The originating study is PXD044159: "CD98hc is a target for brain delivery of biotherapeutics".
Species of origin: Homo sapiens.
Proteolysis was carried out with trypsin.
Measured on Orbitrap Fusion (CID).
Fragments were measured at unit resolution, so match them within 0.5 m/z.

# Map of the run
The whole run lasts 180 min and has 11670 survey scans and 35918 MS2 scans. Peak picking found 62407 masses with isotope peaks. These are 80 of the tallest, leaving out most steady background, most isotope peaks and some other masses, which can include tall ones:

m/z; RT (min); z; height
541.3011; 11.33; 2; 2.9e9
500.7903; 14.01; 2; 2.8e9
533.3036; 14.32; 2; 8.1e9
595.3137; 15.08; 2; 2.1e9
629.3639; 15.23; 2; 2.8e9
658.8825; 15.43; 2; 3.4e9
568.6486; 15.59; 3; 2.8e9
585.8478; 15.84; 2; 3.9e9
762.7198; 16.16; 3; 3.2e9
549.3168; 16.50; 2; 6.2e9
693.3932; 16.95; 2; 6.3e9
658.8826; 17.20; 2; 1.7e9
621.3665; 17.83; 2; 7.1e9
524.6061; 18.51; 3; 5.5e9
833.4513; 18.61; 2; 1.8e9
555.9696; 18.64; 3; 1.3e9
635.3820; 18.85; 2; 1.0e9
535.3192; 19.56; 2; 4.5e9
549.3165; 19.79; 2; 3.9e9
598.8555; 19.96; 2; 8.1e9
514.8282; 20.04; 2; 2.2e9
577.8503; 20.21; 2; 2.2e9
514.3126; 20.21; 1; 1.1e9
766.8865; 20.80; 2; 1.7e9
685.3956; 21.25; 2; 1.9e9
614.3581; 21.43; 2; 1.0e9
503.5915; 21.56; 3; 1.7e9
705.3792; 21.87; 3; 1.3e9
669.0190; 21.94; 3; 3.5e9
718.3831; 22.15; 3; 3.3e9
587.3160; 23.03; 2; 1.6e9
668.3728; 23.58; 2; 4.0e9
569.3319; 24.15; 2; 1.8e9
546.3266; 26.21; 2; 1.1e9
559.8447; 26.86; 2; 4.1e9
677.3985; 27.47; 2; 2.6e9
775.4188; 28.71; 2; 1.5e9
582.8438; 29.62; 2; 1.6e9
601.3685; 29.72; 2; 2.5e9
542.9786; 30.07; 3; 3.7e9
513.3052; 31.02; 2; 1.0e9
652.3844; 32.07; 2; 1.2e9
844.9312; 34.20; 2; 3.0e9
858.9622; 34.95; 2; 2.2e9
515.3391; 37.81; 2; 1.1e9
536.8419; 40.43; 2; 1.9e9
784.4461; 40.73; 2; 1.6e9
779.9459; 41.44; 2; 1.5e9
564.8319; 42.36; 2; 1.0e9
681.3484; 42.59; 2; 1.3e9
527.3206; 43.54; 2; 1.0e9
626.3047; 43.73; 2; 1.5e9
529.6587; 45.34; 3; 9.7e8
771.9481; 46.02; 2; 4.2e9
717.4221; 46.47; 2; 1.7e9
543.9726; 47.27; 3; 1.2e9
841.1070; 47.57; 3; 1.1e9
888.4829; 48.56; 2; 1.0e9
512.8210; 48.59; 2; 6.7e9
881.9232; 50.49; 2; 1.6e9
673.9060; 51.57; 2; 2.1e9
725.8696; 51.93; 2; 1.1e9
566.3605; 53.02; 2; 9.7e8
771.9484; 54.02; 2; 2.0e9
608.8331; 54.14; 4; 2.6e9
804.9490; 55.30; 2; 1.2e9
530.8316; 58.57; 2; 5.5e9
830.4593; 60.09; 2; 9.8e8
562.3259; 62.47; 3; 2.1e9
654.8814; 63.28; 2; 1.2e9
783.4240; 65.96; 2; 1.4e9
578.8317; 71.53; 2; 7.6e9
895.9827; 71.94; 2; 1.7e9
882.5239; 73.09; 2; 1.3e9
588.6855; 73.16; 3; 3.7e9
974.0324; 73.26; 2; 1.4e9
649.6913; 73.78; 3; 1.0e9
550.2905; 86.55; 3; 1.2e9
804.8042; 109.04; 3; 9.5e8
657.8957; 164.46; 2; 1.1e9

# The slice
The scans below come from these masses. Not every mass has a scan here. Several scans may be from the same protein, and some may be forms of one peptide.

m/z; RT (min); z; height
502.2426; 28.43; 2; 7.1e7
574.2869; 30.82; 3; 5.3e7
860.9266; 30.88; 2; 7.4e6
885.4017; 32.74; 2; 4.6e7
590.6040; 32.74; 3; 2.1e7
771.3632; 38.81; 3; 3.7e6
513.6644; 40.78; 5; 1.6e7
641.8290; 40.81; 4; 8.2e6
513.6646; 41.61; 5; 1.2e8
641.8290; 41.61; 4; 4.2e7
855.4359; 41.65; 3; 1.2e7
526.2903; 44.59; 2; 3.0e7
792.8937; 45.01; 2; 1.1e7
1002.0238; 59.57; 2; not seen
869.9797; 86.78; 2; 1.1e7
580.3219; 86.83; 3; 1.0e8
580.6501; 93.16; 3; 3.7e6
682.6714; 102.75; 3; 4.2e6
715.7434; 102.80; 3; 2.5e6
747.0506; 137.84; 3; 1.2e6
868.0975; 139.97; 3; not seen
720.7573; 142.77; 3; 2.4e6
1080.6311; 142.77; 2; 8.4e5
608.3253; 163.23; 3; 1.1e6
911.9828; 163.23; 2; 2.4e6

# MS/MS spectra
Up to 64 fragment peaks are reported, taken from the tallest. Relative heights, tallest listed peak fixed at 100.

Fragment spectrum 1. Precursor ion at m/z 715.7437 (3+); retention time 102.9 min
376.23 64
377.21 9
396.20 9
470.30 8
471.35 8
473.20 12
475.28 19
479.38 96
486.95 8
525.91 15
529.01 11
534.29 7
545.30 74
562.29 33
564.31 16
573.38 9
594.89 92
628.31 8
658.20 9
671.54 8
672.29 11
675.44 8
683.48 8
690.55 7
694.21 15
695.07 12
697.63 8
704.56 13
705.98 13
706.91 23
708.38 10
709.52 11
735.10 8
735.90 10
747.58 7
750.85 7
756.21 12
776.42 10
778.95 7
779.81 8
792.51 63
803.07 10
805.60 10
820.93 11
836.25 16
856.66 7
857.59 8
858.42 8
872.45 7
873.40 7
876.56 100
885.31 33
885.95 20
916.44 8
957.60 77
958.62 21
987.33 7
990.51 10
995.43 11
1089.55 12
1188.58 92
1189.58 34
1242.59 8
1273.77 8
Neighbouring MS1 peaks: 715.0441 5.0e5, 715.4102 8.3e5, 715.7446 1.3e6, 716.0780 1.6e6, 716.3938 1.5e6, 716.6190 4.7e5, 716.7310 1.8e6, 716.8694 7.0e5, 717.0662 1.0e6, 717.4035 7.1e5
Suggested sequence: [+229.1629]-IEESSSQVVPQGISVK[+229.1629]
Est. probability: 90%
Protein: Microtubule-actin cross-linking factor 1, isoforms 1/2/3/4/5 (MACF1, Q9UPN3)
Interpreted peaks:
876.56 → b15-H2O(2+)
479.38 → y7(2+)
1188.58 → b9
594.89 → b9(2+)
957.60 → y7
545.30 → b8(2+)
376.23 → y1
792.51 → b13(2+)
1189.58 → b9 M+1
562.29 → y3
885.31 → b15(2+)
958.62 → y7 M+1
475.28 → y2
836.25 → b14(2+)
1089.55 → b8
529.01 → y8(2+)
735.90 → b12(2+)
990.51 → b7
377.21 → y1 M+1
573.38 → a3
675.44 → y4

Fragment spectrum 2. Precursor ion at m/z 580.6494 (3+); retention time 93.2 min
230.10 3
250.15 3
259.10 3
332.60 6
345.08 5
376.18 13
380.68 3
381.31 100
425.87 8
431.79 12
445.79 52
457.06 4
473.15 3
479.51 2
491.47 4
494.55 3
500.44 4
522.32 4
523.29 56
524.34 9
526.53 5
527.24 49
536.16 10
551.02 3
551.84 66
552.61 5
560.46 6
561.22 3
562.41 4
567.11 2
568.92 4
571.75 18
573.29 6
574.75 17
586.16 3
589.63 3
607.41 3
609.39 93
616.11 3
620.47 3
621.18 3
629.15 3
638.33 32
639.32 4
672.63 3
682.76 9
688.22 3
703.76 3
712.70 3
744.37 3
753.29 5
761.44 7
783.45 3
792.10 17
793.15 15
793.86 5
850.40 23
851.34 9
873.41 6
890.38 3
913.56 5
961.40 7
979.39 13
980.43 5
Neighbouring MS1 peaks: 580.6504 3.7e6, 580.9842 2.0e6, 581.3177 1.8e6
Suggested sequence: [+229.1629]-LRFDQ[+0.9840]PDDFK[+229.1629]
Est. probability: 99%
Protein: Basement membrane-specific heparan sulfate proteoglycan core protein (HSPG2, P98160)
Interpreted peaks:
381.31 → b4(2+)
609.39 → b8(2+)
551.84 → b7(2+)
523.29 → y2
445.79 → b5(2+)
638.33 → y3
850.40 → y5
574.75 → precursor-H2O(3+)
979.39 → y6
376.18 → y1
851.34 → y5 M+1
524.34 → y2 M+1
682.76 → b9(2+)
425.87 → y5(2+)
761.44 → b4
980.43 → y6 M+1
753.29 → y4
639.32 → y3 M+1
890.38 → b5
250.15 → b2(2+)
744.37 → b4-NH3

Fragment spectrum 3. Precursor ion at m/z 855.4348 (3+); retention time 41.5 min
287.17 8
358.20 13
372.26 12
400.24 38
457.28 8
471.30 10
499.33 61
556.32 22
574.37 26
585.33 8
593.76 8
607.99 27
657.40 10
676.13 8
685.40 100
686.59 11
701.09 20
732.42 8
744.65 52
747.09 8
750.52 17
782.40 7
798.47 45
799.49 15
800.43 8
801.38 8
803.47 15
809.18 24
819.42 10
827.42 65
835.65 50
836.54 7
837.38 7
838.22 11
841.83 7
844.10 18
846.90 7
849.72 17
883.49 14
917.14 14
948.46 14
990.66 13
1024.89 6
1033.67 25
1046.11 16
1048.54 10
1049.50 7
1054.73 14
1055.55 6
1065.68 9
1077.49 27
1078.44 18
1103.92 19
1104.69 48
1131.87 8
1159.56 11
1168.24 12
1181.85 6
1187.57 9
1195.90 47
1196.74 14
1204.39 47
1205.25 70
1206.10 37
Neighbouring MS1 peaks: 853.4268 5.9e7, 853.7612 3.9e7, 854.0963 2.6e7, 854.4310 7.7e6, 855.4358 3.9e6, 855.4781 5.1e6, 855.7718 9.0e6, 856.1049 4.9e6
Suggested sequence: [+229.1629]-QVQFSEEHWVHESGRPVQR
Est. probability: 99%
Protein: Basement membrane-specific heparan sulfate proteoglycan core protein (HSPG2, P98160)
Interpreted peaks:
499.33 → y4
744.65 → y12(2+)
1195.90 → b18(2+)
400.24 → y7(2+)
1077.49 → b7
607.99 → b8(2+)
1033.67 → b15(2+)
809.18 → y13(2+)
701.09 → b9(2+)
1103.92 → y18(2+)
1078.44 → b7 M+1
849.72 → precursor-H2O(3+)
750.52 → b10(2+)
917.14 → y15(2+)
948.46 → b6
1054.73 → y17(2+)
883.49 → b12(2+)
990.66 → y16(2+)
358.20 → b1
1048.54 → y9-NH3
819.42 → b5
1065.68 → y9
732.42 → b4
801.38 → b5-H2O
457.28 → b2
585.33 → b3
1131.87 → b17(2+)
676.13 → y11(2+)
1049.50 → y9-NH3 M+1
782.40 → y7-NH3

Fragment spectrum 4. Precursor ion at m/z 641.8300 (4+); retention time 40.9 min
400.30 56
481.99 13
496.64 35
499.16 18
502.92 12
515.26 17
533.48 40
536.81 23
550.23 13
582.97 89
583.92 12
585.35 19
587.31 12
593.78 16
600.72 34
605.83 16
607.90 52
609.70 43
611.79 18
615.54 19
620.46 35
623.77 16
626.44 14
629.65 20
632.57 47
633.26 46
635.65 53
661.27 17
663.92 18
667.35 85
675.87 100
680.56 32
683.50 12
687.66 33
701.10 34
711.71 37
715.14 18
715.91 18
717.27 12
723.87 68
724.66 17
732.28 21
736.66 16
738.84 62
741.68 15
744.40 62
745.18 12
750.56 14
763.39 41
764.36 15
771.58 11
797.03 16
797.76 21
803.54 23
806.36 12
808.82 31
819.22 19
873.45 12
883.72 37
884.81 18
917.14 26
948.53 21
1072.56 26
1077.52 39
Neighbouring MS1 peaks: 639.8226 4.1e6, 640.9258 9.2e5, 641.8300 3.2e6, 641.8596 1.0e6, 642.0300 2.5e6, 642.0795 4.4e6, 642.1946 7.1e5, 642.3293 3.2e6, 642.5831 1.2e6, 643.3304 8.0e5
The same neutral mass as scan 3, at another charge. Shared peaks include that scan's b9(2+), b10(2+), b12(2+), y4, y11(2+), y12(2+), y13(2+) and y15(2+).
Suggested sequence: [+229.1629]-QVQFSEEHWVHESGRPVQR
Est. probability: 99%
Protein: Basement membrane-specific heparan sulfate proteoglycan core protein (HSPG2, P98160)
Interpreted peaks:
675.87 → y11(2+)
582.97 → y10(2+)
744.40 → y12(2+)
607.90 → b8(2+)
533.48 → y9(2+)
1077.52 → b7
883.72 → b12(2+)
496.64 → y12(3+)
701.10 → b9(2+)
808.82 → y13(2+)
917.14 → y15(2+)
732.28 → b4
948.53 → b6
819.22 → b11(2+) or b5
585.35 → b3
499.16 → y4
750.56 → b10(2+)
873.45 → y14(2+)

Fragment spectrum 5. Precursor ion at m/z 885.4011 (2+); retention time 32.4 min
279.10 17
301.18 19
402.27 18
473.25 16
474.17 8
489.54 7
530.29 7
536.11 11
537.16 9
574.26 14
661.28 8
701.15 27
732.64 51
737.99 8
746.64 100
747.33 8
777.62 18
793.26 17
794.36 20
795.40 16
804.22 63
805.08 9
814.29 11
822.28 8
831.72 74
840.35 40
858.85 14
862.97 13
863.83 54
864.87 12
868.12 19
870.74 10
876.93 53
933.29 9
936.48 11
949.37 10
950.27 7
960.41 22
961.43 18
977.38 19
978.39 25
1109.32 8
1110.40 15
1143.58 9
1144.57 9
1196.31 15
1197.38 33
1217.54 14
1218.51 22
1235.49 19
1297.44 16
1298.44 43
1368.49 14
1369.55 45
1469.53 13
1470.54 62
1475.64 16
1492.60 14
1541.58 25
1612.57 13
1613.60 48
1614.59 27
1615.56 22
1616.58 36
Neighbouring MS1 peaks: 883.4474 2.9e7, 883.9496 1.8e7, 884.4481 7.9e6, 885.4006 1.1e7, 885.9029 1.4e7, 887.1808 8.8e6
Suggested sequence: [+229.1629]-ATATSC[+57.0215]RPC[+57.0215]PC[+57.0215]PY
Est. probability: 99%
Protein: Basement membrane-specific heparan sulfate proteoglycan core protein (HSPG2, P98160)
Interpreted peaks:
746.64 → b11(2+)
960.41 → b7-NH3
977.38 → b7
301.18 → b1
402.27 → b2
279.10 → y2
793.26 → y6
1297.44 → y10
473.25 → b3
1196.31 → y9
1217.54 → b9-NH3
1368.49 → y11
574.26 → b4
1469.53 → y12
536.11 → y4
949.37 → y7
1109.32 → y8
661.28 → b5
950.27 → y7 M+1
489.54 → b7(2+)

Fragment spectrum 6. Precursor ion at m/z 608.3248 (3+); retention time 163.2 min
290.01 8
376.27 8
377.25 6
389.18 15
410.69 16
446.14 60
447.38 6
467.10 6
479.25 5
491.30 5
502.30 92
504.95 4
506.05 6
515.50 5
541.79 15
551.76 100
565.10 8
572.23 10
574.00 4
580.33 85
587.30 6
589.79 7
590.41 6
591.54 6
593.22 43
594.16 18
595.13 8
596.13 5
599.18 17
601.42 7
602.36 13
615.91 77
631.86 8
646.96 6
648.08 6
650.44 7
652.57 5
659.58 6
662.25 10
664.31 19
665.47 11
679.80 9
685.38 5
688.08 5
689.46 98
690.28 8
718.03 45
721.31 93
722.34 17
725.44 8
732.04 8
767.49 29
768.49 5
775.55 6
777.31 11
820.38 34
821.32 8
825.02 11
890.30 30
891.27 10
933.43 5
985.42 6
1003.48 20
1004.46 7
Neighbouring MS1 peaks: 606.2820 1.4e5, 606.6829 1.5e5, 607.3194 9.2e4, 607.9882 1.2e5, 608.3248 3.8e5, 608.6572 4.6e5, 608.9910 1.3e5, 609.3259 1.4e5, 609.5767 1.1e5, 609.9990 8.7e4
Suggested sequence: [+229.1629]-N[+0.9840]GYPDLIVGAFGVDR
Est. probability: 98%
Protein: Integrin alpha-V (ITGAV, P06756)
Interpreted peaks:
551.76 → b8(2+)
689.46 → b11(2+)
721.31 → y7
502.30 → b7(2+)
580.33 → b9(2+)
615.91 → b10(2+)
446.14 → y4
718.03 → b12(2+)
593.22 → y5
820.38 → y8
890.30 → b6
767.49 → b13(2+)
1003.48 → b7
664.31 → y6
594.16 → y5 M+1
722.34 → y7 M+1
410.69 → y8(2+)
389.18 → y3
602.36 → precursor-H2O(3+)
777.31 → b5
825.02 → b14(2+)
891.27 → b6 M+1
662.25 → b4
821.32 → y8 M+1
290.01 → y2
1004.46 → b7 M+1
985.42 → b7-H2O
933.43 → y9

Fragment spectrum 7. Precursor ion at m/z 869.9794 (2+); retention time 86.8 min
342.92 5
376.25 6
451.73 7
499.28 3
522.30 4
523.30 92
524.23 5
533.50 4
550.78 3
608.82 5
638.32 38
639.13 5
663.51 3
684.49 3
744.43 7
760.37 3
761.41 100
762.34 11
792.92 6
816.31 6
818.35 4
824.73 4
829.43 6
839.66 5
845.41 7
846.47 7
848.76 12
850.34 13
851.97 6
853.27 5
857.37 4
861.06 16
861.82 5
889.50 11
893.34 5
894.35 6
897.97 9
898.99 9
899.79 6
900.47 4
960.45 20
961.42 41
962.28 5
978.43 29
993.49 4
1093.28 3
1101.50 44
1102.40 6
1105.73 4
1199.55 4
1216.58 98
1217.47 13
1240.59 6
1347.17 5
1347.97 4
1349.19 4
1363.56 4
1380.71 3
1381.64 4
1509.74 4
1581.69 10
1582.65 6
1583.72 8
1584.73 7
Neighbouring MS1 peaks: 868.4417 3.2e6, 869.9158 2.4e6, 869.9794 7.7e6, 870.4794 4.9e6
Compared with scan 2, the neutral mass is about 0.98 Da lighter. The peaks in common include scan 2's b4, y1, y2, y3 and y5.
Suggested sequence: [+229.1629]-LRFDQPDDFK[+229.1629]
Est. probability: 99%
Protein: Basement membrane-specific heparan sulfate proteoglycan core protein (HSPG2, P98160)
Interpreted peaks:
761.41 → b4
1216.58 → b8
523.30 → y2
1101.50 → b7
961.42 → y6-NH3
638.32 → y3
978.43 → y6
960.45 → y6-H2O
861.06 → precursor-H2O(2+)
1217.47 → b8 M+1
850.34 → y5
889.50 → b5
762.34 → b4 M+1
744.43 → b4-NH3
1102.40 → b7 M+1
376.25 → y1
1240.59 → y8
962.28 → y6-NH3 M+1
524.23 → y2 M+1
639.13 → y3 M+1
1199.55 → b8-NH3
1363.56 → b9
499.28 → b2

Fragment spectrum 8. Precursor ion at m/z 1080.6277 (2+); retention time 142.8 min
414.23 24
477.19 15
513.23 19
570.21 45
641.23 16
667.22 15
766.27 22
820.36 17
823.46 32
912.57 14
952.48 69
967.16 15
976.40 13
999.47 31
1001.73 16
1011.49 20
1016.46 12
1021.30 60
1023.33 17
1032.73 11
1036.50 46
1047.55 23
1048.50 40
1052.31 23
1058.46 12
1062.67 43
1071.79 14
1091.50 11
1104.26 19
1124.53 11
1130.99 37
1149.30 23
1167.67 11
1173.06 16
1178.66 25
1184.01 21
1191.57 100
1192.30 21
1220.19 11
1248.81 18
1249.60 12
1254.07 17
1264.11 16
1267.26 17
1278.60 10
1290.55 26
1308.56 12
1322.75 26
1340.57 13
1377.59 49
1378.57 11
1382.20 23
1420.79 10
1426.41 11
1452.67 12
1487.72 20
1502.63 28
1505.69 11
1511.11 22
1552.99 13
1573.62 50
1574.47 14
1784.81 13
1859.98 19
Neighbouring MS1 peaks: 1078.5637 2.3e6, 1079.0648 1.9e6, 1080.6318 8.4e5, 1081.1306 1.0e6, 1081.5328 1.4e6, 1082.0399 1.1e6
Suggested sequence: [+229.1629]-AILEQQVLSEELTTK[+229.1629]
Est. probability: 99%
Protein: Microtubule-actin cross-linking factor 1, isoforms 1/2/3/4/5 (MACF1, Q9UPN3)
Interpreted peaks:
1036.50 → y7
1322.75 → b10-H2O
414.23 → b2
766.27 → b5-H2O
1011.49 → b7
1487.72 → y11-NH3
1859.98 → y14
1248.81 → y9
820.36 → y5
477.19 → y2
1071.79 → precursor-H2O(2+)
912.57 → b6
1340.57 → b10
1784.81 → b14
1452.67 → b11-NH3
1124.53 → b8

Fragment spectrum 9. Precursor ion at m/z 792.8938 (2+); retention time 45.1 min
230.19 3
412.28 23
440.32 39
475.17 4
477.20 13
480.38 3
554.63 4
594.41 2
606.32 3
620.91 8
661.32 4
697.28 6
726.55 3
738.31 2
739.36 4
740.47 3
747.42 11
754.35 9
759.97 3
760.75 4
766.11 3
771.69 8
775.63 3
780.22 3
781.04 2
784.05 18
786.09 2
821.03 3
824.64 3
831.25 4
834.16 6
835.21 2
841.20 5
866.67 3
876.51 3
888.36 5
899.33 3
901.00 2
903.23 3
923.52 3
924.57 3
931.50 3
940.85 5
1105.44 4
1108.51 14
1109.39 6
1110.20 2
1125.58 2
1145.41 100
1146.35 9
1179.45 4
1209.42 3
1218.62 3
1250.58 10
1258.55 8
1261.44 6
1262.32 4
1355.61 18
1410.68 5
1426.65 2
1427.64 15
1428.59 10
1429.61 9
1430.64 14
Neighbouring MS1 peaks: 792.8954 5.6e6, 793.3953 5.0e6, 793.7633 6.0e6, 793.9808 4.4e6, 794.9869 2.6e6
Suggested sequence: [+229.1629]-PLPC[+57.0215]GPQEAAC[+57.0215]R
Est. probability: 99%
Protein: Basement membrane-specific heparan sulfate proteoglycan core protein (HSPG2, P98160)
Interpreted peaks:
1145.41 → y10
440.32 → b2
412.28 → a2
784.05 → precursor-H2O(2+)
1108.51 → b8
477.20 → y4
1250.58 → b10
1146.35 → y10 M+1
754.35 → b5
1258.55 → y11
697.28 → b4
1109.39 → b8 M+1
888.36 → y8
1410.68 → b11
831.25 → y7
1179.45 → b9
606.32 → y5

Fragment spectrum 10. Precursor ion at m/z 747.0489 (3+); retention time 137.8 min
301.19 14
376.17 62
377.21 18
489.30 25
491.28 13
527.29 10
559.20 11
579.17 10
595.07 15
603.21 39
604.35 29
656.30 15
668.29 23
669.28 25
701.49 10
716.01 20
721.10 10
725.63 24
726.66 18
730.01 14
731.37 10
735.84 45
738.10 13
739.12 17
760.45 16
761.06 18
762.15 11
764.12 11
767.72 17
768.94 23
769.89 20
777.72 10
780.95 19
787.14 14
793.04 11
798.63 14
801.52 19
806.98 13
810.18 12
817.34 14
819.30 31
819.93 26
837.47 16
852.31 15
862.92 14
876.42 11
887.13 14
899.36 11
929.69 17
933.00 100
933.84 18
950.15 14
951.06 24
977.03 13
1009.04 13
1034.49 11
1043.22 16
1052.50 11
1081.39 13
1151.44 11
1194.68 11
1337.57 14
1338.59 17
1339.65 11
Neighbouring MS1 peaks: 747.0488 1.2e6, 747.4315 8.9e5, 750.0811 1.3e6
Suggested sequence: [+229.1629]-DLTEIQC[+57.0215]DMSDVNLK[+229.1629]
Est. probability: 90%
Protein: Microtubule-actin cross-linking factor 1, isoforms 1/2/3/4/5 (MACF1, Q9UPN3)
Interpreted peaks:
376.17 → y1
603.21 → y3
819.30 → b12(2+)
489.30 → y2
668.29 → b9(2+)
801.52 → b5
377.21 → y1 M+1
760.45 → b11-H2O(2+)
656.30 → y9(2+)
817.34 → y5
559.20 → b3

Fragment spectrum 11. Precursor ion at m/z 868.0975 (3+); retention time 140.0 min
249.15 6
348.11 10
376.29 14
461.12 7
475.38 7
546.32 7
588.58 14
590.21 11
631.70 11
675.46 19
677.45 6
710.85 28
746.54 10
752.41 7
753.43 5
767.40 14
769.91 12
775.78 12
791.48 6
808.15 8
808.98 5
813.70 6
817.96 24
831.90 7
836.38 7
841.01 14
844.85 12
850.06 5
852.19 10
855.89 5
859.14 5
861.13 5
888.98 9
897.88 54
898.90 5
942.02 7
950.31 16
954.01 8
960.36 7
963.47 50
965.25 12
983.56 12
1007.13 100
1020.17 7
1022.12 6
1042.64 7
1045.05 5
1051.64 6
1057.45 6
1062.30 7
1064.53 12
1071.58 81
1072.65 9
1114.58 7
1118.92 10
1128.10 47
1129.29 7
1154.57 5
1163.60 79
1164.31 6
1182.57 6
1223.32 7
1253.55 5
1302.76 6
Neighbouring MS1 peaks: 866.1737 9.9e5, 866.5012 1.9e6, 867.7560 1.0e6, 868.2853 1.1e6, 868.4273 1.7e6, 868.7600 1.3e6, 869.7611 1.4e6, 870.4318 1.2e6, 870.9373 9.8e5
Suggested sequence: YLALESMC[+57.0215]TLASSEFSHEAVK[+229.1629]
Est. probability: 99%
Protein: AP-2 complex subunit alpha-1 (AP2A1, O95782) (or a close relative)
Interpreted peaks:
1007.13 → y16(2+)
1071.58 → y17(2+)
1163.60 → y19(2+)
897.88 → y14(2+)
963.47 → y15(2+)
1128.10 → y18(2+)
710.85 → y11(2+)
817.96 → y13(2+)
675.46 → y4 or y10(2+)
950.31 → b8-H2O
376.29 → y1
767.40 → y12(2+)
588.58 → y8(2+)
769.91 → b14-H2O(2+)
1064.53 → b19(2+)
590.21 → b5
631.70 → y9(2+)
1118.92 → y18-H2O(2+)
348.11 → b3
852.19 → b15(2+)
888.98 → y14-H2O(2+)
546.32 → y3
461.12 → b4
475.38 → y2
677.45 → b6
1182.57 → b10
249.15 → a2
1253.55 → b11

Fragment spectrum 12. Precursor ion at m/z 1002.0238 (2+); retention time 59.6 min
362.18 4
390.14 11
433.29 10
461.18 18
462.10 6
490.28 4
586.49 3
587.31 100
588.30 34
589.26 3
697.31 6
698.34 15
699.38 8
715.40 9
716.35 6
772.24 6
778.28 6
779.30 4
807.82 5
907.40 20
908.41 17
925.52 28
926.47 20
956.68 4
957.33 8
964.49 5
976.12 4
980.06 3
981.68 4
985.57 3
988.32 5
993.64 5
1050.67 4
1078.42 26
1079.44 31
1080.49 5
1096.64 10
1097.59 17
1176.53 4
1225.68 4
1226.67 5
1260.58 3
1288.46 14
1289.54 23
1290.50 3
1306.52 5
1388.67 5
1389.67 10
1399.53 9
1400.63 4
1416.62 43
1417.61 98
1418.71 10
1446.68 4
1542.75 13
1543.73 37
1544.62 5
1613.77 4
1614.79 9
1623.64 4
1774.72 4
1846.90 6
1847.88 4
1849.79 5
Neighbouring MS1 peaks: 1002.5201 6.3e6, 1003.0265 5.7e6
Suggested sequence: [+229.1629]-C[+57.0215]APGYEGNPIQPGGK[+229.1629]
Est. probability: 99%
Protein: Basement membrane-specific heparan sulfate proteoglycan core protein (HSPG2, P98160)
Interpreted peaks:
587.31 → y4
1416.62 → b11
588.30 → y4 M+1
925.52 → y7
1078.42 → b8
926.47 → y7 M+1
907.40 → b6
461.18 → b2
698.34 → y5-NH3
1288.46 → b10
1542.75 → y13
390.14 → b1
433.29 → y2
1096.64 → y9
1399.53 → b11-NH3
715.40 → y5
699.38 → y5-NH3 M+1
778.28 → b5
462.10 → b2 M+1
697.31 → y5-H2O
964.49 → b7
1225.68 → y10
362.18 → a1
1613.77 → y14
779.30 → b5 M+1
490.28 → y3
1400.63 → b11-NH3 M+1
1260.58 → a10

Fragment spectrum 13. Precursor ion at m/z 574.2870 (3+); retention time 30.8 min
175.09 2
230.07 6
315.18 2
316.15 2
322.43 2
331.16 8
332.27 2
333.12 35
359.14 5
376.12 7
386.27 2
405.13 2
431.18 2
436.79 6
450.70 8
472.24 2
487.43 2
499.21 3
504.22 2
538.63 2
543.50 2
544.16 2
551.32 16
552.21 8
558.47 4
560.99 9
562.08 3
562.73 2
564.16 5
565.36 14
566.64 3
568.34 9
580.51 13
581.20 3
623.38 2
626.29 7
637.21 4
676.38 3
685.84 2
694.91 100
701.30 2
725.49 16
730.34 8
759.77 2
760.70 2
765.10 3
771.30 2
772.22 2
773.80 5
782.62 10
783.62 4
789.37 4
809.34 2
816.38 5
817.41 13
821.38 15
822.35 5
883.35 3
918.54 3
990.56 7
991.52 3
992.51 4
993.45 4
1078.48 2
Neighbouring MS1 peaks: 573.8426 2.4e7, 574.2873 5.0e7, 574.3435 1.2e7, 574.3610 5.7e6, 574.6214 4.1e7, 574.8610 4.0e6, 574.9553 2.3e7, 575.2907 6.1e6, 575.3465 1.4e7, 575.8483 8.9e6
Suggested sequence: [+229.1629]-RPC[+57.0215]PC[+57.0215]PYIDASR
Est. probability: 99%
Protein: Basement membrane-specific heparan sulfate proteoglycan core protein (HSPG2, P98160)
Interpreted peaks:
694.91 → b9(2+)
333.12 → y3
821.38 → y7
580.51 → b7(2+)
560.99 → y5
568.34 → precursor-H2O(3+)
730.34 → b10(2+)
626.29 → b3-NH3
822.35 → y7 M+1
773.80 → b11(2+)
883.35 → b5-NH3
499.21 → b6(2+)
562.08 → y5 M+1
315.18 → y3-H2O
386.27 → b1
1078.48 → y9
175.09 → y1

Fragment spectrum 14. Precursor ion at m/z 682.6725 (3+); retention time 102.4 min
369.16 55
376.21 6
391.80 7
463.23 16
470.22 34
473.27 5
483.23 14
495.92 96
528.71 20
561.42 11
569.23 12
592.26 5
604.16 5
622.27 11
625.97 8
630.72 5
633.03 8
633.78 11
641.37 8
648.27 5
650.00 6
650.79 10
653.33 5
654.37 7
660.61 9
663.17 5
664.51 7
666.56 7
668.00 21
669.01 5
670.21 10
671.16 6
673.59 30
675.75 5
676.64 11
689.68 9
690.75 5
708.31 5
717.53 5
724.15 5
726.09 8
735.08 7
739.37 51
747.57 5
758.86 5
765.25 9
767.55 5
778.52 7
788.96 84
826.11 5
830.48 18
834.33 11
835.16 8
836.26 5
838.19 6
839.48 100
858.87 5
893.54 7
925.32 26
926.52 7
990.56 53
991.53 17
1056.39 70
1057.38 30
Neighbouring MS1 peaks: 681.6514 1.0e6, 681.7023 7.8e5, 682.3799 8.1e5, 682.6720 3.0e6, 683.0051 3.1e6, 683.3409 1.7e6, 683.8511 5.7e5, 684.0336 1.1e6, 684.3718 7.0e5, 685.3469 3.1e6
Suggested sequence: [+229.1629]-SDEFGC[+57.0215]MPPQVVTPPR
Est. probability: 99%
Protein: Basement membrane-specific heparan sulfate proteoglycan core protein (HSPG2, P98160)
Interpreted peaks:
839.48 → b13(2+)
495.92 → y9(2+)
788.96 → b12(2+)
1056.39 → b7
369.16 → y3
990.56 → y9
739.37 → b11(2+)
470.22 → y4
1057.38 → b7 M+1
925.32 → b6
528.71 → b7(2+)
830.48 → b13-H2O(2+)
991.53 → y9 M+1
463.23 → b6(2+)
569.23 → y5
561.42 → y10(2+)
676.64 → precursor-H2O(3+)
670.21 → y12(2+)
765.25 → b5
689.68 → b10(2+)
625.97 → b9(2+)
641.37 → y11(2+)
893.54 → y8
708.31 → b4

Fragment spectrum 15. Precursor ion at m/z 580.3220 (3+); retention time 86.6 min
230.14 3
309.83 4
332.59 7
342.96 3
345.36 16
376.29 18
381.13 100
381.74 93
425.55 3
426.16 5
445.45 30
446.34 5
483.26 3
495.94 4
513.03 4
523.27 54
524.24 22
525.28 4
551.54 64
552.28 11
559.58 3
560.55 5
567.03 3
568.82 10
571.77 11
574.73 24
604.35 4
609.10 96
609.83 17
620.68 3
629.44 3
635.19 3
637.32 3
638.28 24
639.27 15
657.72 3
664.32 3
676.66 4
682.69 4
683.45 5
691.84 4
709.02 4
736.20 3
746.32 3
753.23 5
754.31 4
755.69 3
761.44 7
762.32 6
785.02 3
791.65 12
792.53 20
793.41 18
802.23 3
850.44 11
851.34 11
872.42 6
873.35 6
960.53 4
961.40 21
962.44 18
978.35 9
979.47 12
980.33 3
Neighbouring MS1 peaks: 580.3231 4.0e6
Same neutral mass as scan 7, at another charge and at about the same time. Shared peaks include that scan's b4, y1, y2, y3, y5 and y6.
Suggested sequence: [+229.1629]-LRFDQPDDFK[+229.1629]
Est. probability: 99%
Protein: Basement membrane-specific heparan sulfate proteoglycan core protein (HSPG2, P98160)
Interpreted peaks:
381.13 → b4(2+)
609.10 → b8(2+)
551.54 → b7(2+)
523.27 → y2
445.45 → b5(2+)
638.28 → y3
524.24 → y2 M+1
961.40 → y6-NH3
376.29 → y1
850.44 → y5
978.35 → y6
761.44 → b4
753.23 → y4

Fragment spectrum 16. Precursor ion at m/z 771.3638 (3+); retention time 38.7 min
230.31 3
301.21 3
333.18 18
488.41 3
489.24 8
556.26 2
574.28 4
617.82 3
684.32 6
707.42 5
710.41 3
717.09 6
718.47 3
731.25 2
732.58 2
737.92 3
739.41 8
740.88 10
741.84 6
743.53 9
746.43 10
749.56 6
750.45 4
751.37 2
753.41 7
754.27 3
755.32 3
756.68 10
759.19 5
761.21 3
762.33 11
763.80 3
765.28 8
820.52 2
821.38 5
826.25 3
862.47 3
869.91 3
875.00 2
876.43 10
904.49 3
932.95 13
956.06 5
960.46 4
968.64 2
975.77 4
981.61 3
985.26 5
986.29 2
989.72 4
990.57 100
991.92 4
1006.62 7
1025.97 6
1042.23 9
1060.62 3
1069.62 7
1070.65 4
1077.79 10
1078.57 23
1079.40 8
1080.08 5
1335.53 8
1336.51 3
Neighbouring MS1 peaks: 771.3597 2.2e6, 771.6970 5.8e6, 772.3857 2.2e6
Relative to scan 5, this peptide measures about 542.28 Da heavier. Recurring here: that scan's b1, b4 and b7(2+). Moved by the same mass: that scan's y4 to 1078.57 (y9 here), y6 to 1335.53 (y11 here).
Suggested sequence: [+229.1629]-ATATSC[+57.0215]RPC[+57.0215]PC[+57.0215]PYIDASR
Est. probability: 99%
Protein: Basement membrane-specific heparan sulfate proteoglycan core protein (HSPG2, P98160)
Interpreted peaks:
990.57 → b15(2+)
1078.57 → y9
333.18 → y3
932.95 → b14(2+)
876.43 → b13(2+)
746.43 → y12(2+) or b11(2+)
765.28 → precursor-H2O(3+)
489.24 → b7(2+)
1079.40 → y9 M+1
1335.53 → y11
1069.62 → b17(2+)
1006.62 → y17(2+)
1025.97 → b16(2+)
956.06 → y16(2+)
707.42 → y6-NH3
960.46 → b7-NH3
574.28 → b4
1336.51 → y11 M+1
617.82 → b9(2+)
301.21 → b1
869.91 → y14(2+)
556.26 → b4-H2O

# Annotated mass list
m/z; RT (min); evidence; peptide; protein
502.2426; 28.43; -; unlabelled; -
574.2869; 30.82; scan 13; [+229.1629]-RPC[+57.0215]PC[+57.0215]PYIDASR; HSPG2
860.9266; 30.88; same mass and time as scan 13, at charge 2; [+229.1629]-RPC[+57.0215]PC[+57.0215]PYIDASR; HSPG2
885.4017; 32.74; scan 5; [+229.1629]-ATATSC[+57.0215]RPC[+57.0215]PC[+57.0215]PY; HSPG2
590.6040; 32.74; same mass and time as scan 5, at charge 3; [+229.1629]-ATATSC[+57.0215]RPC[+57.0215]PC[+57.0215]PY; HSPG2
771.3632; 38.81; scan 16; [+229.1629]-ATATSC[+57.0215]RPC[+57.0215]PC[+57.0215]PYIDASR; HSPG2
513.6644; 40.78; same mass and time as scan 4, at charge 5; [+229.1629]-QVQFSEEHWVHESGRPVQR; HSPG2
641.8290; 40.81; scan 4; [+229.1629]-QVQFSEEHWVHESGRPVQR; HSPG2
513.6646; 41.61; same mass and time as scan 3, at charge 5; [+229.1629]-QVQFSEEHWVHESGRPVQR; HSPG2
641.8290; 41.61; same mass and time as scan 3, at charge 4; [+229.1629]-QVQFSEEHWVHESGRPVQR; HSPG2
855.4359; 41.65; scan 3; [+229.1629]-QVQFSEEHWVHESGRPVQR; HSPG2
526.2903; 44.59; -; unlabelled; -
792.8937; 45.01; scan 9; [+229.1629]-PLPC[+57.0215]GPQEAAC[+57.0215]R; HSPG2
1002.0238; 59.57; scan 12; [+229.1629]-C[+57.0215]APGYEGNPIQPGGK[+229.1629]; HSPG2
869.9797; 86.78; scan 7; [+229.1629]-LRFDQPDDFK[+229.1629]; HSPG2
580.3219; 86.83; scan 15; [+229.1629]-LRFDQPDDFK[+229.1629]; HSPG2
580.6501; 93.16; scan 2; [+229.1629]-LRFDQ[+0.9840]PDDFK[+229.1629]; HSPG2
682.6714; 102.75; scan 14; [+229.1629]-SDEFGC[+57.0215]MPPQVVTPPR; HSPG2
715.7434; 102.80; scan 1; [+229.1629]-IEESSSQVVPQGISVK[+229.1629]; MACF1
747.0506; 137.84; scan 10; [+229.1629]-DLTEIQC[+57.0215]DMSDVNLK[+229.1629]; MACF1
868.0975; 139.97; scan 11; YLALESMC[+57.0215]TLASSEFSHEAVK[+229.1629]; AP2A1 (or a close relative)
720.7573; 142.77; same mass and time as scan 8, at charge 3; [+229.1629]-AILEQQVLSEELTTK[+229.1629]; MACF1
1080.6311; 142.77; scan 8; [+229.1629]-AILEQQVLSEELTTK[+229.1629]; MACF1
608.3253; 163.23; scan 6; [+229.1629]-N[+0.9840]GYPDLIVGAFGVDR; ITGAV
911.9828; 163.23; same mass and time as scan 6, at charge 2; [+229.1629]-N[+0.9840]GYPDLIVGAFGVDR; ITGAV

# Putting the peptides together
- Scans 1, 8 and 10: 3 peptides of Microtubule-actin cross-linking factor 1, isoforms 1/2/3/4/5 (MACF1, Q9UPN3). These scans cover residues 1463-1477, 3046-3061 and 4431-4445 of its 7388 residues.
- Scans 2, 3, 4, 5, 7, 9, 12, 13, 14, 15 and 16: 8 peptides of Basement membrane-specific heparan sulfate proteoglycan core protein (HSPG2, P98160). These scans cover residues 282-293, 398-413, 542-551, 661-679, 806-823 and 854-868 of its 4391 residues.